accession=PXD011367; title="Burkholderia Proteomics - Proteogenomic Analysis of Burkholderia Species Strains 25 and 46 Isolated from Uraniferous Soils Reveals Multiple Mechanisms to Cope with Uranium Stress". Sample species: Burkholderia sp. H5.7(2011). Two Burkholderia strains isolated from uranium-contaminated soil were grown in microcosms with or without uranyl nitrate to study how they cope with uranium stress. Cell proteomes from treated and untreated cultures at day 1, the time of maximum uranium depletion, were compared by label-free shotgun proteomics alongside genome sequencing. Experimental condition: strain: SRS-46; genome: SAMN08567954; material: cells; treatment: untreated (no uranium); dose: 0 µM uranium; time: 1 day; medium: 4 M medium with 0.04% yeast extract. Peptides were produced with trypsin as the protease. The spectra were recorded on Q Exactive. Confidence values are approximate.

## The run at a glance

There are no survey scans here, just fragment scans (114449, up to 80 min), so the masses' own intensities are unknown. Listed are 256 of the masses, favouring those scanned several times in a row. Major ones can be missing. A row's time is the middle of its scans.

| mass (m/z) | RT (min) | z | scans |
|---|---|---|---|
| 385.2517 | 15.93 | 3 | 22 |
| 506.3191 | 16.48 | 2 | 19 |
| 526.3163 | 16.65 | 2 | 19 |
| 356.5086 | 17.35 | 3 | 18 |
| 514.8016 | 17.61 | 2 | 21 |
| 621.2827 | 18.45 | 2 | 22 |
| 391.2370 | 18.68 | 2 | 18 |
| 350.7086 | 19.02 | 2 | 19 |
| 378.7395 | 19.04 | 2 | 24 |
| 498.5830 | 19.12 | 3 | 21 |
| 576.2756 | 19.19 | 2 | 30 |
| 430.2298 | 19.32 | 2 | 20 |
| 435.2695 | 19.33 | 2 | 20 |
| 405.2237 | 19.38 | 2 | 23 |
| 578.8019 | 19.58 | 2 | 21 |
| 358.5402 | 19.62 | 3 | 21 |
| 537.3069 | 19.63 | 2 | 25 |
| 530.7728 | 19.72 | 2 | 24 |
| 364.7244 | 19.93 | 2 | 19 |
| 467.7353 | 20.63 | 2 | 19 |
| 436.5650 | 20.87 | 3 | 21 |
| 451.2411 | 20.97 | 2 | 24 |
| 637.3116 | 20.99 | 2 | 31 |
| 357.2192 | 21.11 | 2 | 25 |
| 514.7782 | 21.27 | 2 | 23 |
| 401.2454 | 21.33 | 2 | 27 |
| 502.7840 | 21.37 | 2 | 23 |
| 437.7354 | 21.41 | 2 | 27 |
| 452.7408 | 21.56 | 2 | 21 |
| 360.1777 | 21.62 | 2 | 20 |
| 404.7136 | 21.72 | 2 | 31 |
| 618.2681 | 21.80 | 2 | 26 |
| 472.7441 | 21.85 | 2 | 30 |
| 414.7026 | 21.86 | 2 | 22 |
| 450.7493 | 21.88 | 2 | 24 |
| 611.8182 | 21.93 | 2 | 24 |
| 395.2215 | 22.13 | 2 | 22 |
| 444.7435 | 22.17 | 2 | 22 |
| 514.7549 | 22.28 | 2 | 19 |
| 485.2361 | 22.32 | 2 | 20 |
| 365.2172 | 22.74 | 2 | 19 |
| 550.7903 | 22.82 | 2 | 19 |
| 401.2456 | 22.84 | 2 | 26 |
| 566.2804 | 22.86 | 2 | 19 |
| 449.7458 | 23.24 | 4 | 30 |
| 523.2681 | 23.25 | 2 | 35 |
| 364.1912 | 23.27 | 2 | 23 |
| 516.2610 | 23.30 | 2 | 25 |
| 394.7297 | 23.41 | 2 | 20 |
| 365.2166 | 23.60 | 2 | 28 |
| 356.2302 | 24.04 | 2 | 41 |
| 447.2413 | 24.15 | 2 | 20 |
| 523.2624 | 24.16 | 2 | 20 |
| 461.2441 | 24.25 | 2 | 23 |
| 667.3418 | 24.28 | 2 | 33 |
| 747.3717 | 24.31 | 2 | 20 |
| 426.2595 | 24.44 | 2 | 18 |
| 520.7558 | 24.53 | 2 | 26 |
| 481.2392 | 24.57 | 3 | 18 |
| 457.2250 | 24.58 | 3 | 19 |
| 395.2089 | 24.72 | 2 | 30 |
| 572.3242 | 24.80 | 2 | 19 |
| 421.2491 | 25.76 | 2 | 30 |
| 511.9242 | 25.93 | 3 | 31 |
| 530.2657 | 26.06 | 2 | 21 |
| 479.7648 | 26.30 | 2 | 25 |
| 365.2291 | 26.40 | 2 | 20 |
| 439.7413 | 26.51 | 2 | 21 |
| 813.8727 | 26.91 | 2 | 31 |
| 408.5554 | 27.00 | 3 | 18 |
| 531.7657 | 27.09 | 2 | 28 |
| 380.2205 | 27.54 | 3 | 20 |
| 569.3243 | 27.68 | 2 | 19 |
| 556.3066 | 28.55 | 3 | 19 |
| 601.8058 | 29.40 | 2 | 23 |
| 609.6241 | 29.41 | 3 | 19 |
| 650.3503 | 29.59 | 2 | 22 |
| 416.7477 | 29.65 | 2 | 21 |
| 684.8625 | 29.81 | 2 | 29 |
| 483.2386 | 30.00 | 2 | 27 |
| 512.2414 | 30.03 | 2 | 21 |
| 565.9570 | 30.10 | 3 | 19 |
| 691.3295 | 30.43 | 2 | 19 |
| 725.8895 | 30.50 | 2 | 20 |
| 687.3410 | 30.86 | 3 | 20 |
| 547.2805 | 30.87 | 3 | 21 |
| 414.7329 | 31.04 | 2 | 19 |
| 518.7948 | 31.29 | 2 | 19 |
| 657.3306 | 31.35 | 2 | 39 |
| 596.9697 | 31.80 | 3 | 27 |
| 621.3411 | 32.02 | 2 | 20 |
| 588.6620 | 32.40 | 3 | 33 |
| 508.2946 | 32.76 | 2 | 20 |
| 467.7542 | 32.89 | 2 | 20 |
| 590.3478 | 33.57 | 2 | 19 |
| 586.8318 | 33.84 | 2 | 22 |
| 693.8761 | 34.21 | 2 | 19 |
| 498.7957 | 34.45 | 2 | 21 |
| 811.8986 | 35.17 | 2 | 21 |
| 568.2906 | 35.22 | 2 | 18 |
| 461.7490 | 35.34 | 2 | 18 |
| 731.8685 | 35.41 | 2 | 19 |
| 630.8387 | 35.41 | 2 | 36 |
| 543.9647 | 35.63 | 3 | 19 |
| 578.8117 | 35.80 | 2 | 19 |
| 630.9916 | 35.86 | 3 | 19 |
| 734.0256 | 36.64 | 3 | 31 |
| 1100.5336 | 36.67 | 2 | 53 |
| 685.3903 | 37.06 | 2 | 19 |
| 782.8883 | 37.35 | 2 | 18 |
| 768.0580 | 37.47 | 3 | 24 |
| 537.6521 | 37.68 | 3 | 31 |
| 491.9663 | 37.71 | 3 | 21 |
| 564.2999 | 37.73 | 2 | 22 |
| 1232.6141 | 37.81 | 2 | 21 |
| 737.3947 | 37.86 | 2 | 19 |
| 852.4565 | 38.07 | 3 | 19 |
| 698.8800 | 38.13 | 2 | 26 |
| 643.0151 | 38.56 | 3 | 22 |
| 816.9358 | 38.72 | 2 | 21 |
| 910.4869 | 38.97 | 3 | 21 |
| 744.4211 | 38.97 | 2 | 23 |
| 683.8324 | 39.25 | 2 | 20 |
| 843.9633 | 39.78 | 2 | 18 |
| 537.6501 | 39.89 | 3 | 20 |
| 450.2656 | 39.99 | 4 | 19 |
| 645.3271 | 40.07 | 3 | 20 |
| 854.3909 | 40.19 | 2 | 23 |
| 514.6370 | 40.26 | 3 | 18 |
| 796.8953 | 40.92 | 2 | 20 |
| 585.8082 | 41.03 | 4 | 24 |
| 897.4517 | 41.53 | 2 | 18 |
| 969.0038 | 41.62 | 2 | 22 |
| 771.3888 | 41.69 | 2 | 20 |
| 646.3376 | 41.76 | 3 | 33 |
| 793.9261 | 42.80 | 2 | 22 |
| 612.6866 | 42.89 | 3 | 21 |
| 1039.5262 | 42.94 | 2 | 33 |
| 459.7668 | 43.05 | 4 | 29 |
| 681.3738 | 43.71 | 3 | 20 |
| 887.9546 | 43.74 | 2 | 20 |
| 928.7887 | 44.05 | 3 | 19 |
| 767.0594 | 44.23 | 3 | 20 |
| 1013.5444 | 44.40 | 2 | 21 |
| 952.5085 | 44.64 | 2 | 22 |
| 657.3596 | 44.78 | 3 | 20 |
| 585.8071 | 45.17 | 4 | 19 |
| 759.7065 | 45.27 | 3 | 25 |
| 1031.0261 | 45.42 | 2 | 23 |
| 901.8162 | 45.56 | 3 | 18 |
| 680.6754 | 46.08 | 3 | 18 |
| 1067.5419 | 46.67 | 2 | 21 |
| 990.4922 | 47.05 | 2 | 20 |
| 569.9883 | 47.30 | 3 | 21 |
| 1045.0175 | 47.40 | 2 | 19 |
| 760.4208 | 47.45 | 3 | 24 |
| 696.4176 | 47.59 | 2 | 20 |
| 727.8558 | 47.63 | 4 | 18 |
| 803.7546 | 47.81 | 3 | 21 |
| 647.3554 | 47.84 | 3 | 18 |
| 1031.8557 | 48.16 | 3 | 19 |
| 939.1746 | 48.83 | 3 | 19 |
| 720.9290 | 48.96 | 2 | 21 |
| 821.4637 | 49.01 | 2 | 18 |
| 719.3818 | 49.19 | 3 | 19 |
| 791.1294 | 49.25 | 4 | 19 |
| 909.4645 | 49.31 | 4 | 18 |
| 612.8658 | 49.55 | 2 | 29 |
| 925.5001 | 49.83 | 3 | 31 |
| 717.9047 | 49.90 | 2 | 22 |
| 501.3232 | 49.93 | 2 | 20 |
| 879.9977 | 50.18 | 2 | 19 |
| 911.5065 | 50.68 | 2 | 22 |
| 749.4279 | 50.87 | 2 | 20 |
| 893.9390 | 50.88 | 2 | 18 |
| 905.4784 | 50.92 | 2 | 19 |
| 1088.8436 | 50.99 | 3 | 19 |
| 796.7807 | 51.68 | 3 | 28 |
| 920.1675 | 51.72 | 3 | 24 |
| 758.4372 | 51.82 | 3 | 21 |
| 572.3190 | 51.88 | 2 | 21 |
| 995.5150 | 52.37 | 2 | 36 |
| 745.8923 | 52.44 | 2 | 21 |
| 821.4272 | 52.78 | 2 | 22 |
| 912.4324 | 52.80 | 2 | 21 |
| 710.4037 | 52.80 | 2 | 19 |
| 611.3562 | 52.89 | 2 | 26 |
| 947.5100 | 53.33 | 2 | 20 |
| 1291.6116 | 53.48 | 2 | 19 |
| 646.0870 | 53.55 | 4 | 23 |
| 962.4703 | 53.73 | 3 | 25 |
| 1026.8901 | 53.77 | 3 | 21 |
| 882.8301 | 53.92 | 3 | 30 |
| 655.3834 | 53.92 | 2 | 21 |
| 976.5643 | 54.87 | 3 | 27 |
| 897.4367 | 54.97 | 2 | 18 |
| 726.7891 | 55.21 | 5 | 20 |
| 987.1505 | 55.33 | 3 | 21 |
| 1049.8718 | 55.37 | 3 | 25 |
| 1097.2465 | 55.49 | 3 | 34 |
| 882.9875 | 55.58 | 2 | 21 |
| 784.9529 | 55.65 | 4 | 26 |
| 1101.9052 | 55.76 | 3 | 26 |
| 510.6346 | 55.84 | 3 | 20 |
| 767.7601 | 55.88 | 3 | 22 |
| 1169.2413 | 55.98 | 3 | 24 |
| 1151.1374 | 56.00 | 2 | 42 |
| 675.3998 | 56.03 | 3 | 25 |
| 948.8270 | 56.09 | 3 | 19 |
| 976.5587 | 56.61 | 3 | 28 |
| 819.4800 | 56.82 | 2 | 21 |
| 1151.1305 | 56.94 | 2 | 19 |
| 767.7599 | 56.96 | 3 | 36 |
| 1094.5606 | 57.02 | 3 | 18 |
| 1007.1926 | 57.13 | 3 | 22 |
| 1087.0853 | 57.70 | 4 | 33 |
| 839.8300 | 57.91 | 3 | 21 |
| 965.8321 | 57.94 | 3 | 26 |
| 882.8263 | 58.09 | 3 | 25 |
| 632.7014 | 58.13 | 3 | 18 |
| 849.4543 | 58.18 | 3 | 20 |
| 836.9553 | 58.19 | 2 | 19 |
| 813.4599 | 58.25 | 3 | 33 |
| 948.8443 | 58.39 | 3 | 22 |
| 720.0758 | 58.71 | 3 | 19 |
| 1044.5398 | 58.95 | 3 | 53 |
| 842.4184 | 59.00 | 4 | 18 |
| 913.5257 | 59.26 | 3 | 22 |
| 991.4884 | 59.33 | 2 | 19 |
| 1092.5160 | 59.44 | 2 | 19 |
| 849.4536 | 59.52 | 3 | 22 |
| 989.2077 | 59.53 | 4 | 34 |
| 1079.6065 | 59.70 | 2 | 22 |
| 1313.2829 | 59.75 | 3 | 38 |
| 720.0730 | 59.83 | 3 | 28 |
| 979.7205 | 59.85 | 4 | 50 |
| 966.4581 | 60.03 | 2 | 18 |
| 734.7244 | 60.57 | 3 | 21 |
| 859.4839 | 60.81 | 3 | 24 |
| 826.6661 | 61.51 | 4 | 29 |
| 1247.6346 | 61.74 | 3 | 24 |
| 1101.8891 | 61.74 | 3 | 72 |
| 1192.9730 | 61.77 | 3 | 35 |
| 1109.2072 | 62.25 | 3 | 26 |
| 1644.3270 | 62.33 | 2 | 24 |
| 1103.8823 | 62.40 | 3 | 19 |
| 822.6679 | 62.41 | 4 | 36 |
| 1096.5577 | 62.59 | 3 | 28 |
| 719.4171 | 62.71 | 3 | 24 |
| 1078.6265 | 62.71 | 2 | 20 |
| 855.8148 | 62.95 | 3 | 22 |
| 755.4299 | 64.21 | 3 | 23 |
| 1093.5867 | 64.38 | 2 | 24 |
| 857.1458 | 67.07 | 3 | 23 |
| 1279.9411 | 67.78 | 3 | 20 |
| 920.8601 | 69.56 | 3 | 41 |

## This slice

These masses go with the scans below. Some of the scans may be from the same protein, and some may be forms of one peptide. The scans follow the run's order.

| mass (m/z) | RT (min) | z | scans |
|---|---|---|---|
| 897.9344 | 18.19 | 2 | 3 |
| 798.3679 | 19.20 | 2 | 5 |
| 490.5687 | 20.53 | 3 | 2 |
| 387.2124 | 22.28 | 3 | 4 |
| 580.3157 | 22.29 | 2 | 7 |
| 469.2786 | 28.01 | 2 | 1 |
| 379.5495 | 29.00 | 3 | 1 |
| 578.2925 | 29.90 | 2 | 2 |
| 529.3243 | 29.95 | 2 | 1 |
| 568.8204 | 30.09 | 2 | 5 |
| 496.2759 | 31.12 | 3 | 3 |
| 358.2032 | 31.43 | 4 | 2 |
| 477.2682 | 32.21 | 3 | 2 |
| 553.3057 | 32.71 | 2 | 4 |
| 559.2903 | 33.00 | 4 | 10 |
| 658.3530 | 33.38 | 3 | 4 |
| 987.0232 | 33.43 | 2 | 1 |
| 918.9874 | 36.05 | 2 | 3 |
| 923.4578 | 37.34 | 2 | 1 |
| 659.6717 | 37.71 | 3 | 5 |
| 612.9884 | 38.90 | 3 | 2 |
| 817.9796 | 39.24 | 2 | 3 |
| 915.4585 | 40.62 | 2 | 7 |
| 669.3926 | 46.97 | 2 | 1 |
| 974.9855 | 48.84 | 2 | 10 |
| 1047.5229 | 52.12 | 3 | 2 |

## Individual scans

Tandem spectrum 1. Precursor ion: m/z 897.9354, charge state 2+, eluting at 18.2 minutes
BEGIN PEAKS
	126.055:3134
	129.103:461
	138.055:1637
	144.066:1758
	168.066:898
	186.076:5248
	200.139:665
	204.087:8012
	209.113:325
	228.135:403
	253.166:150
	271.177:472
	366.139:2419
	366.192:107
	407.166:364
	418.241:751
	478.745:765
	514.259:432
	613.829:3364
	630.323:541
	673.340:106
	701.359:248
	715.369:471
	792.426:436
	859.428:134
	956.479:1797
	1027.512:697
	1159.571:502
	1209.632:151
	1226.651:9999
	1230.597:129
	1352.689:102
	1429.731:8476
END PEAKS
Peptide: AKAPASAPDATAR with O-linked sugar of composition HexNAc2Hex1 (+568.212 Da) (unlocalised)
Chance of being right: 0.90
From: Flp pilus assembly CpaB (NCTC10661_00142, A0AAE8N9H9, Burkholderia cepacia)
Marked peaks: 1226.651 [Y0], 1429.731 [Y1], 204.087 [HexNAc oxonium], 186.076 [HexNAc-H2O oxonium], 613.829 [Y0 2+], 366.139 [HexHexNAc oxonium], 956.479 [y10], 144.066 [HexNAc fragment oxonium], 138.055 [HexNAc fragment oxonium], 168.066 [HexNAc-2H2O oxonium], 478.745 [y10 2+], 418.241 [y4], 1027.512 [y11], 200.139 [b2], 630.323 [y6], 271.177 [b3], 715.369 [Y1 2+], 514.259 [y11 2+], 701.359 [y7], 253.166 [b3-H2O], 859.428 [y9]

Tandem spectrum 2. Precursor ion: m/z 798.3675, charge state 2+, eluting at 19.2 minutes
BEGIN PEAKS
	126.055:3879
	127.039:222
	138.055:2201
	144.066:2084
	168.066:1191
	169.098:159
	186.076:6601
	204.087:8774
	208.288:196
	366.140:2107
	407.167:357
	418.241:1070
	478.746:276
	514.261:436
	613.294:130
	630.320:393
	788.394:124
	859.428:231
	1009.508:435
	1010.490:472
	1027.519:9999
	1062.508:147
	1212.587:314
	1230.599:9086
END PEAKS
Peptide: APASAPDATAR, carrying O-linked sugar of composition HexNAc2Hex1 (+568.212 Da) at an undetermined site
Chance of being right: 0.90
From: Flp pilus assembly CpaB (NCTC10661_00142, A0AAE8N9H9, Burkholderia cepacia)
Marked peaks: 1027.519 [Y0], 1230.599 [Y1], 204.087 [HexNAc oxonium], 186.076 [HexNAc-H2O oxonium], 138.055 [HexNAc fragment oxonium], 366.140 [HexHexNAc oxonium], 144.066 [HexNAc fragment oxonium], 168.066 [HexNAc-2H2O oxonium], 418.241 [y4], 514.261 [Y0 2+], 630.320 [y6], 478.746 [y10 2+], 859.428 [y9], 169.098 [b2], 613.294 [y6-NH3], 788.394 [y8]

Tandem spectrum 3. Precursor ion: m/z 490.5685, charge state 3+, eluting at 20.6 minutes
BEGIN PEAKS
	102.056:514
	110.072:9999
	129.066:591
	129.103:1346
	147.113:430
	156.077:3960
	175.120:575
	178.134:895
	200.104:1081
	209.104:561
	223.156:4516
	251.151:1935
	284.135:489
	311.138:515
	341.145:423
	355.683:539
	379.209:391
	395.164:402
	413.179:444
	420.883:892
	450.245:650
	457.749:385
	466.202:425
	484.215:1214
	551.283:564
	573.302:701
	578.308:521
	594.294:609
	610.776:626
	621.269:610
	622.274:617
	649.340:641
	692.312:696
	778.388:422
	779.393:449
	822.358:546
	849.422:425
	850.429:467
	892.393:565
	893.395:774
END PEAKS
Peptide: HIGAAQAEAHAEGAH
Chance of being right: 0.99
From: Phosphonopyruvate decarboxylase (WJ35_23455, A0A119UXP1, Burkholderia ubonensis)
Marked peaks: 110.072 [immonium H], 223.156 [a2], 156.077 [y1], 251.151 [b2], 484.215 [y5], 200.104 [AQ internal], 692.312 [y7], 450.245 [b5], 649.340 [b7], 621.269 [y6], 129.066 [GA internal], 892.393 [y9], 209.104 [y2-H2O], 578.308 [b6], 311.138 [y6 2+], 102.056 [immonium E], 284.135 [y3], 413.179 [y4], 849.422 [b9], 466.202 [y5-H2O], 778.388 [b8], 395.164 [y4-H2O], 379.209 [b4]

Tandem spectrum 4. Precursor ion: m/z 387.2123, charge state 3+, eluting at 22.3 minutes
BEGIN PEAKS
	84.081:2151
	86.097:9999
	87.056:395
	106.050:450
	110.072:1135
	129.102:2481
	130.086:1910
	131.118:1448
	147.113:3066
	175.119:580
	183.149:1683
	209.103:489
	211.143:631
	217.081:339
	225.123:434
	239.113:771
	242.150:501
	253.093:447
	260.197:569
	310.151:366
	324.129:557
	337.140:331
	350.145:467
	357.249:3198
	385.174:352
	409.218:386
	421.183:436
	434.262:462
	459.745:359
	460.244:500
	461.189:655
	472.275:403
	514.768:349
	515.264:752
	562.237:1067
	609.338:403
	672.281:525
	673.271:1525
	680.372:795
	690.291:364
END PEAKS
Peptide: LQTHAHDPIK
Chance of being right: 0.99
From: Ribosome hibernation promoting factor (raiA, A0A081V5R0, Burkholderia cepacia)
Marked peaks: 86.097 [immonium L/I], 357.249 [y3], 147.113 [y1], 129.102 [y1-H2O], 84.081 [immonium K-NH3], 130.086 [y1-NH3], 183.149 [PI-CO internal], 110.072 [immonium H], 680.372 [y6], 239.113 [TH internal], 515.264 [y9-NH3 2+], 461.189 [HAHD internal], 211.143 [PI internal], 260.197 [y2], 324.129 [AHD internal], 242.150 [b2], 209.103 [HA internal], 350.145 [HDP internal], 253.093 [HD internal], 421.183 [AHDP internal], 225.123 [b2-NH3], 609.338 [y5], 472.275 [y4], 409.218 [y7 2+], 310.151 [THA internal], 459.745 [y8 2+], 514.768 [y9-H2O 2+]

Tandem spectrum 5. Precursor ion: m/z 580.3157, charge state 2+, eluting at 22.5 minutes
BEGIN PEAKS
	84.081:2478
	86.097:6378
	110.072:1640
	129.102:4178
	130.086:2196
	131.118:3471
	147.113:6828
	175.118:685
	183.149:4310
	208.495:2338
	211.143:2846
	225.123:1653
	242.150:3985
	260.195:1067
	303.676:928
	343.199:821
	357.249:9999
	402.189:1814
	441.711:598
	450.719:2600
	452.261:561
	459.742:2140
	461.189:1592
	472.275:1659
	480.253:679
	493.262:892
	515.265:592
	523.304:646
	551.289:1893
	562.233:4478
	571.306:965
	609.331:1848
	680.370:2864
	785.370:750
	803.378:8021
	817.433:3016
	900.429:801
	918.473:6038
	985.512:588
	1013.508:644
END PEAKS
Same neutral mass as scan 4, in a different charge state and at about the same time. Recurring here: that scan's b2, y1, y2, y3, y4, y5, y6 and y8 2+.
Peptide: LQTHAHDPIK
Chance of being right: 0.99
From: Ribosome hibernation promoting factor (raiA, A0A081V5R0, Burkholderia cepacia)
Marked peaks: 357.249 [y3], 803.378 [b7], 147.113 [y1], 86.097 [immonium L/I], 918.473 [y8], 183.149 [PI-CO internal], 129.102 [y1-H2O], 242.150 [b2], 817.433 [y7], 680.370 [y6], 211.143 [PI internal], 450.719 [b8 2+], 84.081 [immonium K-NH3], 130.086 [y1-NH3], 459.742 [y8 2+], 551.289 [b5], 609.331 [y5], 402.189 [b7 2+], 472.275 [y4], 225.123 [b2-NH3], 110.072 [immonium H], 461.189 [HAHD internal], 260.195 [y2], 571.306 [precursor-H2O 2+], 343.199 [b3], 900.429 [b8], 785.370 [b7-H2O], 480.253 [b4], 1013.508 [b9], 441.711 [b8-H2O 2+], 515.265 [y9-NH3 2+], 985.512 [a9], 452.261 [a4]

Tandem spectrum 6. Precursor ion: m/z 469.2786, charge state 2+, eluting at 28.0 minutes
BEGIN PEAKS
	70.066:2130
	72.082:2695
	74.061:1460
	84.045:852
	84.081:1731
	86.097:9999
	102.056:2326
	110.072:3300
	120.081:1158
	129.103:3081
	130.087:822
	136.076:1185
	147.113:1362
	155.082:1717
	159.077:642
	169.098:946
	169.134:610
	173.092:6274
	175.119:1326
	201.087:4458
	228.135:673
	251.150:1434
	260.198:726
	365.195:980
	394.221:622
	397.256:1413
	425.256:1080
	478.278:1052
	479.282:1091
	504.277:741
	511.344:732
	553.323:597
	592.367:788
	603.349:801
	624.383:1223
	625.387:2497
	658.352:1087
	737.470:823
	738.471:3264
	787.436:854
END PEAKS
Peptide: AEINLHLK
Chance of being right: 0.99
From: Ribosome hibernation promoting factor (raiA, A0A081V5R0, Burkholderia cepacia)
Marked peaks: 86.097 [immonium L/I], 173.092 [a2], 201.087 [b2], 110.072 [immonium H], 129.103 [y1-H2O], 102.056 [immonium E], 84.081 [immonium K-NH3], 251.150 [LH internal], 397.256 [y3], 147.113 [y1], 624.383 [y5], 478.278 [INLH internal], 365.195 [NLH internal], 84.045 [immonium E-H2O], 737.470 [y6], 130.087 [y1-NH3], 260.198 [y2], 228.135 [IN internal]

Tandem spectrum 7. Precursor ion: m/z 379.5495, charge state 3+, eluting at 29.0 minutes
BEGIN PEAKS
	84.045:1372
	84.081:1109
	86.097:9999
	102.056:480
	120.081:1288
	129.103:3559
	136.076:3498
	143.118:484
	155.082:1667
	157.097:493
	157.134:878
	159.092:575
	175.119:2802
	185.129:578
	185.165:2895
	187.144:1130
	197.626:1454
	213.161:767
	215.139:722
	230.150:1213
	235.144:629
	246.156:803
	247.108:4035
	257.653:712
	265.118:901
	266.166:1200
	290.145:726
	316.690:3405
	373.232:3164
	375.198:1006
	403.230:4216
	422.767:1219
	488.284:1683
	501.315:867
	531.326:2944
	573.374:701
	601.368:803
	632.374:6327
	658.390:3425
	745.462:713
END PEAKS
Peptide: EYVITKLDR
Chance of being right: 0.99
From: Ribosome hibernation promoting factor (raiA, A0A081V5R0, Burkholderia cepacia)
Marked peaks: 86.097 [immonium L/I], 632.374 [y5], 403.230 [y3], 136.076 [immonium Y], 316.690 [y5 2+], 373.232 [y6 2+], 531.326 [y4], 185.165 [VI-CO internal], 175.119 [y1], 84.045 [immonium E-H2O], 422.767 [y7 2+], 230.150 [TK internal], 266.166 [y4 2+], 187.144 [IT-CO internal], 84.081 [immonium K-NH3], 265.118 [a2], 213.161 [VI internal], 290.145 [y2], 215.139 [IT internal], 745.462 [y6], 257.653 [y4-NH3 2+], 102.056 [a1]
Looks chimeric with: VGLLEAR [z=2] - 157.097 [b2], 246.156 [y2], 375.198 [y3], 488.284 [y4], 601.368 [y5], 658.390 [y6]

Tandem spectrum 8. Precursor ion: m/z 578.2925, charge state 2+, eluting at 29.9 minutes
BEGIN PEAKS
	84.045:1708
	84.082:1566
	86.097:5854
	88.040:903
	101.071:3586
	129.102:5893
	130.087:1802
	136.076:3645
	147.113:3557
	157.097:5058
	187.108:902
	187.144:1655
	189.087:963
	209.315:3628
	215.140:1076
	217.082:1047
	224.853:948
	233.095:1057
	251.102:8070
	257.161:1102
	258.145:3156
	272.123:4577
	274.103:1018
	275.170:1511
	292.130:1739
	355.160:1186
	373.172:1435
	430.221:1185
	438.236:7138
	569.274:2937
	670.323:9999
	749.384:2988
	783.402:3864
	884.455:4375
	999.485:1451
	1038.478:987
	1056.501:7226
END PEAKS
Peptide: VGDTITMYQK
Chance of being right: 0.99
From: Dehydratase (BW685_08735, A0A1R1JFW1, Burkholderia ubonensis)
Marked peaks: 670.323 [y5], 1056.501 [y9], 438.236 [y3], 129.102 [a2], 86.097 [immonium L/I], 157.097 [b2], 272.123 [b3], 884.455 [y7], 783.402 [y6], 136.076 [immonium Y], 101.071 [immonium Q], 147.113 [y1], 258.145 [y2-NH3], 569.274 [y4], 130.087 [y1-NH3], 292.130 [YQ internal], 84.045 [immonium Q-NH3], 187.144 [TI-CO internal], 84.082 [immonium K-NH3], 275.170 [y2], 999.485 [y8], 373.172 [b4], 355.160 [b4-H2O], 257.161 [y2-H2O], 215.140 [TI internal], 233.095 [TM internal], 217.082 [DT internal], 274.103 [GDT internal], 189.087 [DT-CO internal], 88.040 [immonium D]

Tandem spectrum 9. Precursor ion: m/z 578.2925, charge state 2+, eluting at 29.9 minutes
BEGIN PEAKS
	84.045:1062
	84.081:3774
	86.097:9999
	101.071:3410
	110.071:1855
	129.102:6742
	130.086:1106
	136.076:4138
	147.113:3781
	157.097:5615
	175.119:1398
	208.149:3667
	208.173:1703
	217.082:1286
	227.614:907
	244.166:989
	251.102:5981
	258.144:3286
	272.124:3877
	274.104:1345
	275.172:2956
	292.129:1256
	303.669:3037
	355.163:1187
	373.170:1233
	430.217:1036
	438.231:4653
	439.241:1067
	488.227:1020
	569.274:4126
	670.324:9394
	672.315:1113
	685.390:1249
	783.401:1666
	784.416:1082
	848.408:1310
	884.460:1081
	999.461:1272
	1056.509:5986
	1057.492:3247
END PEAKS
Same precursor as scan 8 and at about the same time. The peaks in common include scan 8's y1, y2, y3, y4, y5, y6, y7 and y9.
Peptide: VGDTITMYQK
Chance of being right: 0.99
From: Dehydratase (BW685_08735, A0A1R1JFW1, Burkholderia ubonensis)
Marked peaks: 86.097 [immonium L/I], 670.324 [y5], 129.102 [a2], 1056.509 [y9], 157.097 [b2], 438.231 [y3], 136.076 [immonium Y], 569.274 [y4], 272.124 [b3], 147.113 [y1], 84.081 [immonium K-NH3], 101.071 [immonium Q], 258.144 [y2-NH3], 275.172 [y2], 783.401 [y6], 274.104 [GDT internal], 217.082 [DT internal], 292.129 [YQ internal], 373.170 [b4], 355.163 [b4-H2O], 130.086 [y1-NH3], 884.460 [y7], 84.045 [immonium Q-NH3]

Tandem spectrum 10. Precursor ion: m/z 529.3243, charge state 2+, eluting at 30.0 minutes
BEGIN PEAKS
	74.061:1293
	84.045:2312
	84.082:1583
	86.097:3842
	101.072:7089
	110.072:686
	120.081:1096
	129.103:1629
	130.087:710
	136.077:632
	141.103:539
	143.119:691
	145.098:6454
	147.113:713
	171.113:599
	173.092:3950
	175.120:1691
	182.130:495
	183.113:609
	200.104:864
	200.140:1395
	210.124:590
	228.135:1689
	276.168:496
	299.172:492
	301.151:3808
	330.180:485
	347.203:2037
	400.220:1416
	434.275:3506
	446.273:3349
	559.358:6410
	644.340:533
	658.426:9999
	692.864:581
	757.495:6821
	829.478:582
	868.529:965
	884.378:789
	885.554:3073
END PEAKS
Peptide: TAQVVLVATR
Chance of being right: 0.99
From: Flp pilus assembly CpaB (NCTC10661_00142, A0AAE8N9H9, Burkholderia cepacia)
Marked peaks: 658.426 [y6], 101.072 [immonium Q], 757.495 [y7], 145.098 [a2], 559.358 [y5], 173.092 [b2], 86.097 [immonium L/I], 301.151 [b3], 434.275 [y8-H2O 2+], 446.273 [y4], 885.554 [y8], 84.045 [immonium Q-NH3], 347.203 [y3], 175.120 [y1], 228.135 [QV internal], 400.220 [b4], 200.140 [QV-CO internal], 74.061 [a1], 868.529 [y8-NH3], 200.104 [AQ internal], 143.119 [VA-CO internal], 171.113 [VA internal], 276.168 [y2], 299.172 [AQV internal], 330.180 [y3-NH3]

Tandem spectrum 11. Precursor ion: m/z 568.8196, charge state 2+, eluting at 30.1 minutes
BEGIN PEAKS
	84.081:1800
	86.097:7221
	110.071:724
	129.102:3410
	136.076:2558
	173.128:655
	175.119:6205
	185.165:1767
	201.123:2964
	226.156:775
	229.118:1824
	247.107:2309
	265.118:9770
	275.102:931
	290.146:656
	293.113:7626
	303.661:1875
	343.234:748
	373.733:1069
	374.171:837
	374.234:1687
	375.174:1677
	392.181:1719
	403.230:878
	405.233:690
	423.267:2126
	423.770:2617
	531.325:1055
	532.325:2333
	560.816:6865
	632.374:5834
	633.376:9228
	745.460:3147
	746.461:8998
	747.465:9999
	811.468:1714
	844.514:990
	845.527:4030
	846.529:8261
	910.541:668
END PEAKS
Same neutral mass as scan 7, in a different charge state. The peaks in common include that scan's y1, y2, y3, y4, y5 and y6.
Peptide: EYVITKLDR
Chance of being right: 0.99
From: Ribosome hibernation promoting factor (raiA, A0A081V5R0, Burkholderia cepacia)
Marked peaks: 265.118 [a2], 293.113 [b2], 86.097 [immonium L/I], 175.119 [y1], 632.374 [y5], 745.460 [y6], 136.076 [immonium Y], 84.081 [immonium K-NH3], 392.181 [b3], 531.325 [y4], 275.102 [b2-H2O], 403.230 [y3], 374.171 [b3-H2O], 343.234 [ITK internal], 290.146 [y2]

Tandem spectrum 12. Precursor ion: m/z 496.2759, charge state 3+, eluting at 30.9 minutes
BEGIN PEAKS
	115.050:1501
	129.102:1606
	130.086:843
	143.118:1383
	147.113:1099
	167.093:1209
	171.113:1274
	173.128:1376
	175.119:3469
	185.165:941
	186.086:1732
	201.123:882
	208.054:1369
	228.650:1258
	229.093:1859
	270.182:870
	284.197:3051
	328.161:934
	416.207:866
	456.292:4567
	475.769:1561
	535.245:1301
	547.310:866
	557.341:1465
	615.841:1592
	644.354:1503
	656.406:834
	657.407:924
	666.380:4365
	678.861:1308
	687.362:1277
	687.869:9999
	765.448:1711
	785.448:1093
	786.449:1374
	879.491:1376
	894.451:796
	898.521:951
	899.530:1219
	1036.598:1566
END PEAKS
Peptide: ISGHH(+57.02)LEVTPAIR
Chance of being right: 0.35
Competing matches: ISGH(+57.02)HLEVTPAIR (0.35); other (0.30)
From: Ribosome hibernation promoting factor (raiA, A0A081V5R0, Burkholderia cepacia), if the peptide is right
Marked peaks for the first candidate: 456.292 [y4], 175.119 [y1], 557.341 [y5], 173.128 [a2], 687.362 [y12 2+], 228.650 [y4 2+], 785.448 [y7], 201.123 [b2], 416.207 [b7 2+], 656.406 [y6]

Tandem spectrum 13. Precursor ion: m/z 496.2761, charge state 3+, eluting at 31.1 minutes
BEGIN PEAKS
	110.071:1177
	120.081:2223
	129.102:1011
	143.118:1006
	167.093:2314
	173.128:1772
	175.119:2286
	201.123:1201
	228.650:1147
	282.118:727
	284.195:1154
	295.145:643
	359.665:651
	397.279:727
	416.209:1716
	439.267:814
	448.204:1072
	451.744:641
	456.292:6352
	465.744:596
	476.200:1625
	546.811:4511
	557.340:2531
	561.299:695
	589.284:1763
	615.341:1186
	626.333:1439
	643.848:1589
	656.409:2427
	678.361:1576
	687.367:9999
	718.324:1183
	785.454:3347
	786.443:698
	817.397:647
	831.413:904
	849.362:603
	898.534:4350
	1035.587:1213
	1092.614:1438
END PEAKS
Peptide: ISGHH(+57.02)LEVTPAIR
Chance of being right: 0.70
Competing matches: other (0.30)
From: Ribosome hibernation promoting factor (raiA, A0A081V5R0, Burkholderia cepacia), if the peptide is right
Marked peaks: 687.367 [y12 2+], 456.292 [y4], 546.811 [y9 2+], 898.534 [y8], 785.454 [y7], 557.340 [y5], 656.409 [y6], 175.119 [y1], 173.128 [a2], 589.284 [b5], 416.209 [b7 2+], 476.200 [SGHH(+57.02) internal], 643.848 [y11 2+], 678.361 [y12-H2O 2+], 1092.614 [y9], 201.123 [b2], 615.341 [y10 2+], 110.071 [immonium H], 228.650 [y4 2+], 831.413 [b7], 439.267 [y4-NH3], 282.118 [SGH internal], 295.145 [b5 2+], 465.744 [b8 2+]

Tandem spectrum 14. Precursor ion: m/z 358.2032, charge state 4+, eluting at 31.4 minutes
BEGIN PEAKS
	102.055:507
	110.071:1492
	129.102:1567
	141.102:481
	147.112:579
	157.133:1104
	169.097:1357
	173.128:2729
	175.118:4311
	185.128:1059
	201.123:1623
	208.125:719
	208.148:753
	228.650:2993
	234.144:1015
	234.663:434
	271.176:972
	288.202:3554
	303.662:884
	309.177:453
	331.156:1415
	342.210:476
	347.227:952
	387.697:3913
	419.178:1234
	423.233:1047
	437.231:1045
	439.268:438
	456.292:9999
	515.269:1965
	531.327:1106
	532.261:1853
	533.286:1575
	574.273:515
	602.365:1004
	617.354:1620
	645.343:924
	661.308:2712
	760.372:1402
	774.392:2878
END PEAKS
Peptide: ISGHHLEVTPAIR
Chance of being right: 0.99
From: Ribosome hibernation promoting factor (raiA, A0A081V5R0, Burkholderia cepacia)
Marked peaks: 456.292 [y4], 175.118 [y1], 387.697 [b7 2+], 288.202 [y2], 228.650 [y4 2+], 774.392 [b7], 173.128 [a2], 532.261 [b5], 201.123 [b2], 617.354 [a6], 110.071 [immonium H], 169.097 [PA internal], 419.178 [SGHH internal], 157.133 [AI-CO internal], 185.128 [AI internal], 437.231 [b8 2+], 271.176 [y2-NH3], 645.343 [b6], 102.055 [immonium E], 141.102 [PA-CO internal], 342.210 [y3-NH3], 439.268 [y4-NH3]

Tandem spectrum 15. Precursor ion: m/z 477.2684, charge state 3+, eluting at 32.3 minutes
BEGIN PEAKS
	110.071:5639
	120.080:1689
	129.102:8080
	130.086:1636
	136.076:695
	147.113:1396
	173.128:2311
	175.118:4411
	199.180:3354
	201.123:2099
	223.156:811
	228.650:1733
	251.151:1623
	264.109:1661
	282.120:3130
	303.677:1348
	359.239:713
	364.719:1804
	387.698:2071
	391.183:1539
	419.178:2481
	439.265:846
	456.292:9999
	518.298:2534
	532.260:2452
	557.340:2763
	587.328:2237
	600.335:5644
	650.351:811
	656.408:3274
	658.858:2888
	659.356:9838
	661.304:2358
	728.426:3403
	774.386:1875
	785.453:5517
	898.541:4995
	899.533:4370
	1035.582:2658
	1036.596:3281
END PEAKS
The same neutral mass as scan 14, in a different charge state. Shared peaks include scan 14's b2, b5, b7, b7 2+, y1, y4 and y4 2+.
Peptide: ISGHHLEVTPAIR
Chance of being right: 0.99
From: Ribosome hibernation promoting factor (raiA, A0A081V5R0, Burkholderia cepacia)
Marked peaks: 456.292 [y4], 110.071 [immonium H], 785.453 [y7], 898.541 [y8], 175.118 [y1], 656.408 [y6], 282.120 [SGH internal], 658.858 [y12 2+], 557.340 [y5], 1035.582 [y9], 518.298 [y9 2+], 419.178 [SGHH internal], 532.260 [b5], 173.128 [a2], 201.123 [b2], 387.698 [b7 2+], 774.386 [b7], 228.650 [y4 2+], 264.109 [SGH-H2O internal], 251.151 [HL internal], 439.265 [y4-NH3], 223.156 [HL-CO internal], 650.351 [y12-NH3 2+], 359.239 [y3]

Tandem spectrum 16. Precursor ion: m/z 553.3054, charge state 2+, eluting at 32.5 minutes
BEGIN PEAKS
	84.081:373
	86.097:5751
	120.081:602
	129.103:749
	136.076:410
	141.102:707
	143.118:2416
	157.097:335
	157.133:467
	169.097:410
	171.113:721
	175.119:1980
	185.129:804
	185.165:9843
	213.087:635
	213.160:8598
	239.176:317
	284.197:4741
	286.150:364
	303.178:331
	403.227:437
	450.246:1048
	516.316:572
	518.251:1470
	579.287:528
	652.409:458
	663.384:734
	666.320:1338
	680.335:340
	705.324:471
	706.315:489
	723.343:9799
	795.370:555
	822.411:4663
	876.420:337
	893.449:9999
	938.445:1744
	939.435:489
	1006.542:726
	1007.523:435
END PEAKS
Peptide: VLAVGSEFQR
Chance of being right: 0.99
From: Flp pilus assembly CpaB (NCTC10661_00142, A0AAE8N9H9, Burkholderia cepacia)
Marked peaks: 893.449 [y8], 185.165 [a2], 723.343 [y6], 213.160 [b2], 86.097 [immonium L/I], 284.197 [b3], 822.411 [y7], 143.118 [AV-CO internal], 175.119 [y1], 666.320 [y5], 450.246 [y3], 185.129 [LA internal], 129.103 [VG-CO internal], 1006.542 [y9], 171.113 [AV internal], 120.081 [immonium F], 579.287 [y4], 706.315 [y6-NH3], 157.133 [LA-CO internal], 286.150 [y2-NH3], 876.420 [y8-NH3], 157.097 [VG internal], 303.178 [y2]

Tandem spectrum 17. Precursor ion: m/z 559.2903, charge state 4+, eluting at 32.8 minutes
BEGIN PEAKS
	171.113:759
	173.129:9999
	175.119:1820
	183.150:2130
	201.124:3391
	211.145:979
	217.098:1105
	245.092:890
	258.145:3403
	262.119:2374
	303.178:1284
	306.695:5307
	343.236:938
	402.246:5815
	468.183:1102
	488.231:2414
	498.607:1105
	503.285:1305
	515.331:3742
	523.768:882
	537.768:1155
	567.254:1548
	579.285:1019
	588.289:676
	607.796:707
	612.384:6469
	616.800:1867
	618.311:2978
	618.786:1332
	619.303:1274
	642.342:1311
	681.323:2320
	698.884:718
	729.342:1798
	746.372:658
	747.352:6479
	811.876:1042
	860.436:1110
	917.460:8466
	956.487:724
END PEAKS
Peptide: HSDQVIDGTVILSVDNHKEK
Chance of being right: 0.55
Competing matches: other (0.45)
From: Ribosome hibernation promoting factor (raiA, A0A081V5R0, Burkholderia cepacia), if the peptide is right
Marked peaks: 258.145 [y2-H2O], 567.254 [b5], 468.183 [b4], 956.487 [y8]
Looks chimeric with: SLGIEDGDLAK [z=2] - 201.124 [b2], 503.285 [y5], 618.311 [y6], 747.352 [y7], 860.436 [y8], 917.460 [y9]

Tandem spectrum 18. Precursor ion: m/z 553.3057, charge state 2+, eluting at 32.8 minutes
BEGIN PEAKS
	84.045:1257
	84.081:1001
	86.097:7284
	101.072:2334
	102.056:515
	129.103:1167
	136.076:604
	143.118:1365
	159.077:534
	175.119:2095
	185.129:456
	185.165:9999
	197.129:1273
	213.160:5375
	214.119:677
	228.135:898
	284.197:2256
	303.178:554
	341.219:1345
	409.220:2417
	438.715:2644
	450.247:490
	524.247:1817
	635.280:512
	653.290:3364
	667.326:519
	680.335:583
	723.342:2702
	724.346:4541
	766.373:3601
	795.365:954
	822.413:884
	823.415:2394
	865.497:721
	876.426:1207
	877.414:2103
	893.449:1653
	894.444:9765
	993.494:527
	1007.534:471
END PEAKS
Same precursor as scan 16 and at about the same time. The peaks in common include scan 16's b2, b3, y1, y2, y3, y6, y7 and y8.
Peptide: VLAVGSEFQR
Chance of being right: 0.99
From: Flp pilus assembly CpaB (NCTC10661_00142, A0AAE8N9H9, Burkholderia cepacia)
Marked peaks: 185.165 [a2], 86.097 [immonium L/I], 213.160 [b2], 723.342 [y6], 438.715 [y8-NH3 2+], 101.072 [immonium Q], 284.197 [b3], 175.119 [y1], 893.449 [y8], 341.219 [LAVG internal], 84.045 [immonium E-H2O], 876.426 [y8-NH3], 228.135 [AVG internal], 822.413 [y7], 303.178 [y2], 102.056 [immonium E], 450.247 [y3], 185.129 [LA internal]

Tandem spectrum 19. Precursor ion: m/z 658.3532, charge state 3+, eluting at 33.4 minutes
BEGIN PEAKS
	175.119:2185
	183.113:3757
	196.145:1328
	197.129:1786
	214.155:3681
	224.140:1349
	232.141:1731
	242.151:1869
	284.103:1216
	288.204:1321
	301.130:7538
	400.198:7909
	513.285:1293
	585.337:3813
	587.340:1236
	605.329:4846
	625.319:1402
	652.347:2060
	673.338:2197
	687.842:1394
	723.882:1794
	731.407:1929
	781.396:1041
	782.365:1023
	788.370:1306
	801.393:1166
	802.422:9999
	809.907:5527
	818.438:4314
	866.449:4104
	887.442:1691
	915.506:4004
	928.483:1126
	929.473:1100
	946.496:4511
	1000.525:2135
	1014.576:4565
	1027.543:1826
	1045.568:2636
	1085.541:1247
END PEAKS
Peptide: QLIGDSADKVQSGSELVAR
Chance of being right: 0.99
From: Chemotaxis protein (WJ96_27990, A0AAW3N041, Burkholderia ubonensis)
Marked peaks: 809.907 [y16 2+], 946.496 [y9], 818.438 [y8], 866.449 [y17 2+], 214.155 [a2], 1045.568 [y10], 175.119 [y1], 652.347 [precursor-H2O 3+], 731.407 [y7], 242.151 [b2], 1027.543 [b10], 723.882 [y14 2+], 224.140 [b2-H2O], 801.393 [y16-NH3 2+], 928.483 [b9], 929.473 [y9-NH3], 781.396 [y15 2+], 782.365 [b8-H2O]

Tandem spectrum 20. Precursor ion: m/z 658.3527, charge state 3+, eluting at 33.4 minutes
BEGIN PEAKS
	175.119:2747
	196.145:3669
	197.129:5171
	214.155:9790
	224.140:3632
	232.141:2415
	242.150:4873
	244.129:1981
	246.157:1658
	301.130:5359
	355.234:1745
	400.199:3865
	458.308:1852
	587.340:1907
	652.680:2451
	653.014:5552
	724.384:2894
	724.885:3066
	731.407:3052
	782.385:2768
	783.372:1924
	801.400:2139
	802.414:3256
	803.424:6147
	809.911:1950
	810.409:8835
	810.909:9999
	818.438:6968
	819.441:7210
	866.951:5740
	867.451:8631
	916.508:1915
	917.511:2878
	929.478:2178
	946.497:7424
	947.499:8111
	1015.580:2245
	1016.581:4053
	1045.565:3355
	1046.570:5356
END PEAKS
The same precursor as scan 19 and at about the same time. Recurring here: scan 19's b2, y1, y7, y8, y9, y10 and y16 2+.
Peptide: QLIGDSADKVQSGSELVAR
Chance of being right: 0.99
From: Chemotaxis protein (WJ96_27990, A0AAW3N041, Burkholderia ubonensis)
Marked peaks: 214.155 [a2], 947.499 [y9 M+1], 946.497 [y9], 819.441 [y8 M+1], 818.438 [y8], 653.014 [precursor-NH3 3+ M+1], 242.150 [b2], 224.140 [b2-H2O], 1045.565 [y10], 731.407 [y7], 175.119 [y1], 652.680 [precursor-NH3 3+], 929.478 [y9-NH3], 809.911 [y16 2+], 458.308 [y4], 355.234 [b3], 246.157 [y2]

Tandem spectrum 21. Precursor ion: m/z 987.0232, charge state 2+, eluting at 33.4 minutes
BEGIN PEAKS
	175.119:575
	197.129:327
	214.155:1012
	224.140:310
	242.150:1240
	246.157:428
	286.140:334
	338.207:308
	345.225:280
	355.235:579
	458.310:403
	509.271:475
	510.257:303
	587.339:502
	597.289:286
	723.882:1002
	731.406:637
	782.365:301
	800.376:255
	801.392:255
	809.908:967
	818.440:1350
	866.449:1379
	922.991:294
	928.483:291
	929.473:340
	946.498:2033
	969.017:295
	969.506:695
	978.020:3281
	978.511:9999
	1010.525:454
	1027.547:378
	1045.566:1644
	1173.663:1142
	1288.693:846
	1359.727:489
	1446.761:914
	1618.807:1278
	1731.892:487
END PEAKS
The same neutral mass as scan 20, in a different charge state and at about the same time. Shared peaks include scan 20's y1, y2, y4, y7, y8, y9, y10 and y16 2+.
Peptide: QLIGDSADKVQSGSELVAR
Chance of being right: 0.99
From: Chemotaxis protein (WJ96_27990, A0AAW3N041, Burkholderia ubonensis)
Marked peaks: 978.511 [precursor-NH3 2+], 978.020 [precursor-H2O 2+], 946.498 [y9], 1045.566 [y10], 866.449 [y17 2+], 818.440 [y8], 1618.807 [y16], 242.150 [b2], 1173.663 [y11], 214.155 [a2], 723.882 [y14 2+], 809.908 [y16 2+], 1446.761 [y14], 1288.693 [y12], 731.406 [y7], 355.235 [b3], 175.119 [y1], 587.339 [y11 2+], 1359.727 [y13], 1731.892 [y17], 509.271 [b5-H2O], 1010.525 [b10-NH3], 246.157 [y2], 458.310 [y4], 1027.547 [b10], 929.473 [y9-NH3], 286.140 [IGD internal], 224.140 [b2-H2O], 338.207 [b3-NH3], 510.257 [b5-NH3], 782.365 [b8-H2O], 922.991 [y18 2+], 928.483 [b9], 597.289 [b6-NH3], 345.225 [y3], 800.376 [b8], 801.392 [y16-NH3 2+]

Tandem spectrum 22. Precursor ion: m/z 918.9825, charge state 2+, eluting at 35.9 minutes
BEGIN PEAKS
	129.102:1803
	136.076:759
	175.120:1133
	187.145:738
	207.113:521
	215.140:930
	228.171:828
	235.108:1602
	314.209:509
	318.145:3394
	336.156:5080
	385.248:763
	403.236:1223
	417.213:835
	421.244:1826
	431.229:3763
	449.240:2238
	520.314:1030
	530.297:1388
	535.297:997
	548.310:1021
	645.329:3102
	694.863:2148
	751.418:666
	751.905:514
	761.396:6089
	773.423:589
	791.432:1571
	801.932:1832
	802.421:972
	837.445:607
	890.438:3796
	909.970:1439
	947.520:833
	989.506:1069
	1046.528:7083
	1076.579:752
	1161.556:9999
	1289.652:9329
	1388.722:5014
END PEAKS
Peptide: YATIVKDGVEPEFAAAR
Chance of being right: 0.99
From: Chemotaxis protein (WJ96_27990, A0AAW3N041, Burkholderia ubonensis)
Marked peaks: 1161.556 [y11], 1289.652 [y12], 1046.528 [y10], 761.396 [y7], 336.156 [b3], 1388.722 [y13], 890.438 [y8], 431.229 [b4-H2O], 318.145 [b3-H2O], 645.329 [y12 2+], 449.240 [b4], 694.863 [y13 2+], 801.932 [y15 2+], 421.244 [a4], 235.108 [b2], 791.432 [b7], 909.970 [precursor-H2O 2+], 530.297 [b5-H2O], 175.120 [y1], 989.506 [y9], 520.314 [a5], 548.310 [b5], 535.297 [y5], 215.140 [TI internal], 947.520 [b9], 228.171 [VK internal], 385.248 [ATIV internal], 136.076 [immonium Y], 187.145 [TI-CO internal], 837.445 [y16 2+], 773.423 [b7-H2O], 207.113 [a2], 314.209 [TIV internal]

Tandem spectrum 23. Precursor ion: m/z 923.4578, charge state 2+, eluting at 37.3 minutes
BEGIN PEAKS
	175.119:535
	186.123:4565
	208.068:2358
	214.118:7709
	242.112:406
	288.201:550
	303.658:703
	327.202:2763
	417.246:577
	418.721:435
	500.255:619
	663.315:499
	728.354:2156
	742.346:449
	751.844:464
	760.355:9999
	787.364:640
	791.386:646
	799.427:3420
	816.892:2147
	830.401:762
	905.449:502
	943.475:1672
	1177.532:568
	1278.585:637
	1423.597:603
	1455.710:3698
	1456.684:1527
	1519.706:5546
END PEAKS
Peptide: NVLPGSTSM(+15.99)GSPGIDEIR
Chance of being right: 0.99
From: Dehydratase (BW685_08735, A0A1R1JFW1, Burkholderia ubonensis)
Marked peaks: 760.355 [y15 2+], 214.118 [b2], 1519.706 [y15], 186.123 [a2], 1455.710 [y15-CH4SO], 799.427 [y7], 327.202 [b3], 728.354 [y15-CH4SO 2+], 816.892 [y16 2+], 943.475 [y9], 1278.585 [y12], 417.246 [y3], 1177.532 [y11], 288.201 [y2], 175.119 [y1], 751.844 [y15-NH3 2+], 242.112 [PGS internal]

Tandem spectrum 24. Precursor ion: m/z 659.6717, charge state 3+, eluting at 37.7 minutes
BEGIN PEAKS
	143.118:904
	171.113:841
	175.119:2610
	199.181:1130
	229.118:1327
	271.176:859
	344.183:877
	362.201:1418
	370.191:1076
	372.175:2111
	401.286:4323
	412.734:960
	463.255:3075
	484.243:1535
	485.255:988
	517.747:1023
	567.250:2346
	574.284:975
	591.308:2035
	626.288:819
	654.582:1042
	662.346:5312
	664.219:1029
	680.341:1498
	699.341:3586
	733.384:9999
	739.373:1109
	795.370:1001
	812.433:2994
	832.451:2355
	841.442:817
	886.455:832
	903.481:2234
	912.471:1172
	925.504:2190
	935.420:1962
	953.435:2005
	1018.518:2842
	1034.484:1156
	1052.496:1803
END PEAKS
Peptide: HSDQVIDGTVILSVDNHK
Chance of being right: 0.90
From: Ribosome hibernation promoting factor (raiA, A0A081V5R0, Burkholderia cepacia)
Marked peaks: 699.341 [y6], 463.255 [y8 2+], 812.433 [y7], 567.250 [b5], 925.504 [y8], 953.435 [b9], 935.420 [b9-H2O], 1052.496 [b10], 680.341 [b6], 1034.484 [b10-H2O], 517.747 [b10-H2O 2+], 795.370 [b7], 574.284 [b11-H2O 2+]

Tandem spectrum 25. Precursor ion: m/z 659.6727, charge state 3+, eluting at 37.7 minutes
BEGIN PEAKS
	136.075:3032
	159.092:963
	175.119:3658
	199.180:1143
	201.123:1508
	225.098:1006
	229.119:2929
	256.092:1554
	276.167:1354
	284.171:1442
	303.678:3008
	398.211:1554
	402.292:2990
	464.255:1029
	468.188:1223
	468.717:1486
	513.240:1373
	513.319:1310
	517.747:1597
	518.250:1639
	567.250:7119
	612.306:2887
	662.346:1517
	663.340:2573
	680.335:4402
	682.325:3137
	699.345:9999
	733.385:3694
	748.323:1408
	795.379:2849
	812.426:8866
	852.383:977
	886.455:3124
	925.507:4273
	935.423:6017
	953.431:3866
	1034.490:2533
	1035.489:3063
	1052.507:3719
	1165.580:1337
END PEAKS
The same precursor as scan 24 and at about the same time. The peaks in common include scan 24's b5, b6, b9, b10, y6, y7 and y8.
Peptide: HSDQVIDGTVILSVDNHK
Chance of being right: 0.99
From: Ribosome hibernation promoting factor (raiA, A0A081V5R0, Burkholderia cepacia)
Marked peaks: 699.345 [y6], 812.426 [y7], 567.250 [b5], 935.423 [b9-H2O], 680.335 [b6], 925.507 [y8], 953.431 [b9], 1052.507 [b10], 682.325 [y6-NH3], 1035.489 [b10-H2O M+1], 229.119 [ID internal], 612.306 [y5], 1034.490 [b10-H2O], 518.250 [b10-H2O 2+ M+1], 517.747 [b10-H2O 2+], 398.211 [y3], 201.123 [TV internal], 284.171 [y2], 513.240 [y4], 1165.580 [b11], 468.188 [b4], 225.098 [b2], 852.383 [b8]

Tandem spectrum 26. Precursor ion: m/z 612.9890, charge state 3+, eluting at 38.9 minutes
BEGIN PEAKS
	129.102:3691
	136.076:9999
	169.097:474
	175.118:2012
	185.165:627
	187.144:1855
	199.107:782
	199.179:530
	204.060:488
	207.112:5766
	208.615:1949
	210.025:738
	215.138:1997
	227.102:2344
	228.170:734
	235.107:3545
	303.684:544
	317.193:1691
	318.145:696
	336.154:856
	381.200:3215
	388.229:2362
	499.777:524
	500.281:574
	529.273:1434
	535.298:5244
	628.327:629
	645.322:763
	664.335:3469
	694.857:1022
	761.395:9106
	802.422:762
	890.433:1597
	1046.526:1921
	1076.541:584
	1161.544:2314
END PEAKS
Same neutral mass as scan 22, at another charge, but 3 min later. Recurring here: that scan's y1, y5, y7, y8, y10, y11, y12 2+ and y13 2+.
Peptide: YATIVKDGVEPEFAAAR
Chance of being right: 0.99
From: Chemotaxis protein (WJ96_27990, A0AAW3N041, Burkholderia ubonensis)
Marked peaks: 136.076 [immonium Y], 761.395 [y7], 207.112 [a2], 535.298 [y5], 235.107 [b2], 664.335 [y6], 381.200 [y7 2+], 388.229 [y4], 227.102 [EP internal], 1161.544 [y11], 175.118 [y1], 215.138 [TI internal], 1046.526 [y10], 187.144 [TI-CO internal], 317.193 [y3], 890.433 [y8], 694.857 [y13 2+], 336.154 [b3], 199.107 [EP-CO internal], 645.322 [y12 2+], 228.170 [VK internal], 318.145 [b3-H2O], 1076.541 [b10]

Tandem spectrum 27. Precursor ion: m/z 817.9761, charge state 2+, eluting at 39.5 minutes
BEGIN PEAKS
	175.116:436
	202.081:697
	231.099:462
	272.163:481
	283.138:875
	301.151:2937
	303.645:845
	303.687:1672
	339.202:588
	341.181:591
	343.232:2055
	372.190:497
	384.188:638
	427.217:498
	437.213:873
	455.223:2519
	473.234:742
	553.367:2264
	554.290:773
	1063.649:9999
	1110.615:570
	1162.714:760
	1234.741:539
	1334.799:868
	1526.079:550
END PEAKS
Peptide: not identified

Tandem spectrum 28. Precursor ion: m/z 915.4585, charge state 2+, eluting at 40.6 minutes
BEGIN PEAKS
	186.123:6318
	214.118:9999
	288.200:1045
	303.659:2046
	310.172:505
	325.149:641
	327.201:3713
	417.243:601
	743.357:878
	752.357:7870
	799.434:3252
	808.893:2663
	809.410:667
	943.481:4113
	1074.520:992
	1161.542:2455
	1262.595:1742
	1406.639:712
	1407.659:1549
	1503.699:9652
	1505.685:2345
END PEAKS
Compared with scan 23, this peptide measures about 16.00 Da lighter. The peaks in common include scan 23's b2, b3, y2, y3, y7 and y9. Shifted by that mass, divided by the ion's charge: that scan's y11 to 1161.542, y12 to 1262.595, y15 to 1503.699, y15 2+ to 752.357, y16 2+ to 808.893.
Peptide: NVLPGSTSMGSPGIDEIR
Chance of being right: 0.99
From: Dehydratase (BW685_08735, A0A1R1JFW1, Burkholderia ubonensis)
Marked peaks: 214.118 [b2], 1503.699 [y15], 752.357 [y15 2+], 186.123 [a2], 943.481 [y9], 327.201 [b3], 799.434 [y7], 808.893 [y16 2+], 1161.542 [y11], 1262.595 [y12], 288.200 [y2], 1074.520 [y10], 743.357 [y15-H2O 2+], 1406.639 [y14], 417.243 [y3], 310.172 [b3-NH3]

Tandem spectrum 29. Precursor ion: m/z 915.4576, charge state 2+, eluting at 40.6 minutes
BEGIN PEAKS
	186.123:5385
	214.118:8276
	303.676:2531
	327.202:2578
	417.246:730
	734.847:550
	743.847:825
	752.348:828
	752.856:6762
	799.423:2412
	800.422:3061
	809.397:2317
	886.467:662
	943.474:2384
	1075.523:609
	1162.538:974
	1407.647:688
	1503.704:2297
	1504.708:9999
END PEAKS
Same precursor as scan 28 and at about the same time. Recurring here: scan 28's b2, b3, y3, y7, y9, y15 and y15 2+.
Peptide: NVLPGSTSMGSPGIDEIR
Chance of being right: 0.90
From: Dehydratase (BW685_08735, A0A1R1JFW1, Burkholderia ubonensis)
Marked peaks: 214.118 [b2], 186.123 [a2], 327.202 [b3], 799.423 [y7], 943.474 [y9], 1503.704 [y15], 752.348 [y15 2+], 743.847 [y15-NH3 2+], 417.246 [y3], 886.467 [y8]

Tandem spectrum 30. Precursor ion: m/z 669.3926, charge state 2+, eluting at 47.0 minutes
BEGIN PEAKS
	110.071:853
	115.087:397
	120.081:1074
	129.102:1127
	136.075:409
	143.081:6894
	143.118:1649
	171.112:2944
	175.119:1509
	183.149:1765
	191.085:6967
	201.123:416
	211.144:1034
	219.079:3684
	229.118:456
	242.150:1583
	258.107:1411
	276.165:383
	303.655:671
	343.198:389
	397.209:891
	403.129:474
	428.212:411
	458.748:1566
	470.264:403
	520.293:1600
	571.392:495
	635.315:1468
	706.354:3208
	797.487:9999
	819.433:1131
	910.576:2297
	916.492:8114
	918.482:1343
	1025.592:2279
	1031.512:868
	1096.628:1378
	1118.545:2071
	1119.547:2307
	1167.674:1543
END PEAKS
Peptide: VAAADLPEGLLLR
Chance of being right: 0.99
From: Flp pilus assembly CpaB (NCTC10661_00142, A0AAE8N9H9, Burkholderia cepacia)
Marked peaks: 797.487 [y7], 171.112 [b2], 910.576 [y8], 1025.592 [y9], 143.118 [a2], 242.150 [b3], 1167.674 [y11], 175.119 [y1], 258.107 [AAD internal], 1096.628 [y10], 397.209 [ADLP internal], 571.392 [y5], 428.212 [b5]
Looks chimeric with: SMSDPIADMLTR [z=2] - 219.079 [b2], 276.165 [y2], 520.293 [y4], 635.315 [y5], 706.354 [y6], 819.433 [y7], 916.492 [y8], 1031.512 [y9], 1118.545 [y10]

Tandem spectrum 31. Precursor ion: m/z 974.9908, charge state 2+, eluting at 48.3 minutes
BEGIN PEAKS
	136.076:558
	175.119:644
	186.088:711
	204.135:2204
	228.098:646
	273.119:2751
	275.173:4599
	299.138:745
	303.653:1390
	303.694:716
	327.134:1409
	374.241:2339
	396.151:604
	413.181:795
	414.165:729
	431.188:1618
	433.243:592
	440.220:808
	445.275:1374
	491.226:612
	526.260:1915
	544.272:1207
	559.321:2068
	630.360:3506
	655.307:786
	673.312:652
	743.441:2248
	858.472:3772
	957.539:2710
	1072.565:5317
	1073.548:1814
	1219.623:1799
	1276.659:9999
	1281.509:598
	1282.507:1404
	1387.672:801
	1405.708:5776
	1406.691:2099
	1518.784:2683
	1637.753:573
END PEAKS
Peptide: unassigned

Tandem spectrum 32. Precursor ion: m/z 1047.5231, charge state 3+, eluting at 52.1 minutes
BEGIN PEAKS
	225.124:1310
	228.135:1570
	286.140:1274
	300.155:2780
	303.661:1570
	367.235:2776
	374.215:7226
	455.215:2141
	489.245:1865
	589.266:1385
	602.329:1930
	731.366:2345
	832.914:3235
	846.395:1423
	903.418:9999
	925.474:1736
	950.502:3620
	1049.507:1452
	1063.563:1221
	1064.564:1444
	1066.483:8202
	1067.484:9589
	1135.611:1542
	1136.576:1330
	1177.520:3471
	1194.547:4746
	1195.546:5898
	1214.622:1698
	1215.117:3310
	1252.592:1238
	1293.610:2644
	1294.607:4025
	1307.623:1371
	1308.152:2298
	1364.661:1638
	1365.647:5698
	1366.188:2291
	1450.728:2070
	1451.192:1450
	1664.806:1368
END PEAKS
Peptide: unidentified

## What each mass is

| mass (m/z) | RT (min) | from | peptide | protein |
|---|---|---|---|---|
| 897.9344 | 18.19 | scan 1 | AKAPASAPDATAR with O-linked sugar of composition HexNAc2Hex1 (+568.212 Da) (unlocalised) | Flp pilus assembly CpaB (A0AAE8N9H9) |
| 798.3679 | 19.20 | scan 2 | APASAPDATAR, carrying O-linked sugar of composition HexNAc2Hex1 (+568.212 Da) at an undetermined site | Flp pilus assembly CpaB (A0AAE8N9H9) |
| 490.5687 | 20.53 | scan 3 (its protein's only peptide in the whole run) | HIGAAQAEAHAEGAH | Phosphonopyruvate decarboxylase (A0A119UXP1) (rests on one peptide) |
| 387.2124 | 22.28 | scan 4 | LQTHAHDPIK | raiA |
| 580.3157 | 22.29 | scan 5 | LQTHAHDPIK | raiA |
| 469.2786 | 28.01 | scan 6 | AEINLHLK | raiA |
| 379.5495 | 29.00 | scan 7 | EYVITKLDR | raiA |
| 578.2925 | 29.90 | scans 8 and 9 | VGDTITMYQK | Dehydratase (A0A1R1JFW1) |
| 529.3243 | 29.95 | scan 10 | TAQVVLVATR | Flp pilus assembly CpaB (A0AAE8N9H9) |
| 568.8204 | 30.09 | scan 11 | EYVITKLDR | raiA |
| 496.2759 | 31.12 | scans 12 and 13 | ISGHH(+57.02)LEVTPAIR (uncertain) | raiA, if the peptide is right |
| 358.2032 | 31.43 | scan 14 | ISGHHLEVTPAIR | raiA |
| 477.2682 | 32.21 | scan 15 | ISGHHLEVTPAIR | raiA |
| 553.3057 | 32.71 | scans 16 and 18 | VLAVGSEFQR | Flp pilus assembly CpaB (A0AAE8N9H9) |
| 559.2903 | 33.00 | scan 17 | HSDQVIDGTVILSVDNHKEK (uncertain) | raiA, if the peptide is right |
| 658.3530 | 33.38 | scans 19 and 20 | QLIGDSADKVQSGSELVAR | Chemotaxis protein (A0AAW3N041) |
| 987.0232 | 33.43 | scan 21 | QLIGDSADKVQSGSELVAR | Chemotaxis protein (A0AAW3N041) |
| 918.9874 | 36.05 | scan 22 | YATIVKDGVEPEFAAAR | Chemotaxis protein (A0AAW3N041) |
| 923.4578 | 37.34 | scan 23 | NVLPGSTSM(+15.99)GSPGIDEIR | Dehydratase (A0A1R1JFW1) |
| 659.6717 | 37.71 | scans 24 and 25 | HSDQVIDGTVILSVDNHK | raiA |
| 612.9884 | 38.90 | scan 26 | YATIVKDGVEPEFAAAR | Chemotaxis protein (A0AAW3N041) |
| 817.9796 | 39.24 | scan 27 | not assigned | - |
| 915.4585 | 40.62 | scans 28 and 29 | NVLPGSTSMGSPGIDEIR | Dehydratase (A0A1R1JFW1) |
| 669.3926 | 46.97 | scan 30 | VAAADLPEGLLLR | Flp pilus assembly CpaB (A0AAE8N9H9) |
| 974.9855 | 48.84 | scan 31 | not assigned | - |
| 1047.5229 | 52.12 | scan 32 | not assigned | - |

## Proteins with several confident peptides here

- Scans 1, 2, 10, 16, 18 and 30: 5 peptides of Flp pilus assembly CpaB (NCTC10661_00142, A0AAE8N9H9, Burkholderia cepacia). These scans cover residues 44-56, 173-195 and 207-216 of its 339 residues.
- Scans 4, 5, 6, 7, 11, 14, 15, 24 and 25: 5 peptides of Ribosome hibernation promoting factor (raiA, A0A081V5R0, Burkholderia cepacia). These scans cover residues 5-26, 30-47, 55-62 and 97-106 of its 119 residues. Scans 12, 13 and 17 may belong here too.
- Scans 8, 9, 23, 28 and 29: 2 peptides of Dehydratase (BW685_08735, A0A1R1JFW1, Burkholderia ubonensis). These scans cover residues 71-88 and 95-104 of its 153 residues.
- Scans 19, 20, 21, 22 and 26: 2 peptides of Chemotaxis protein (WJ96_27990, A0AAW3N041, Burkholderia ubonensis). These scans cover residues 124-140 and 418-436 of its 634 residues.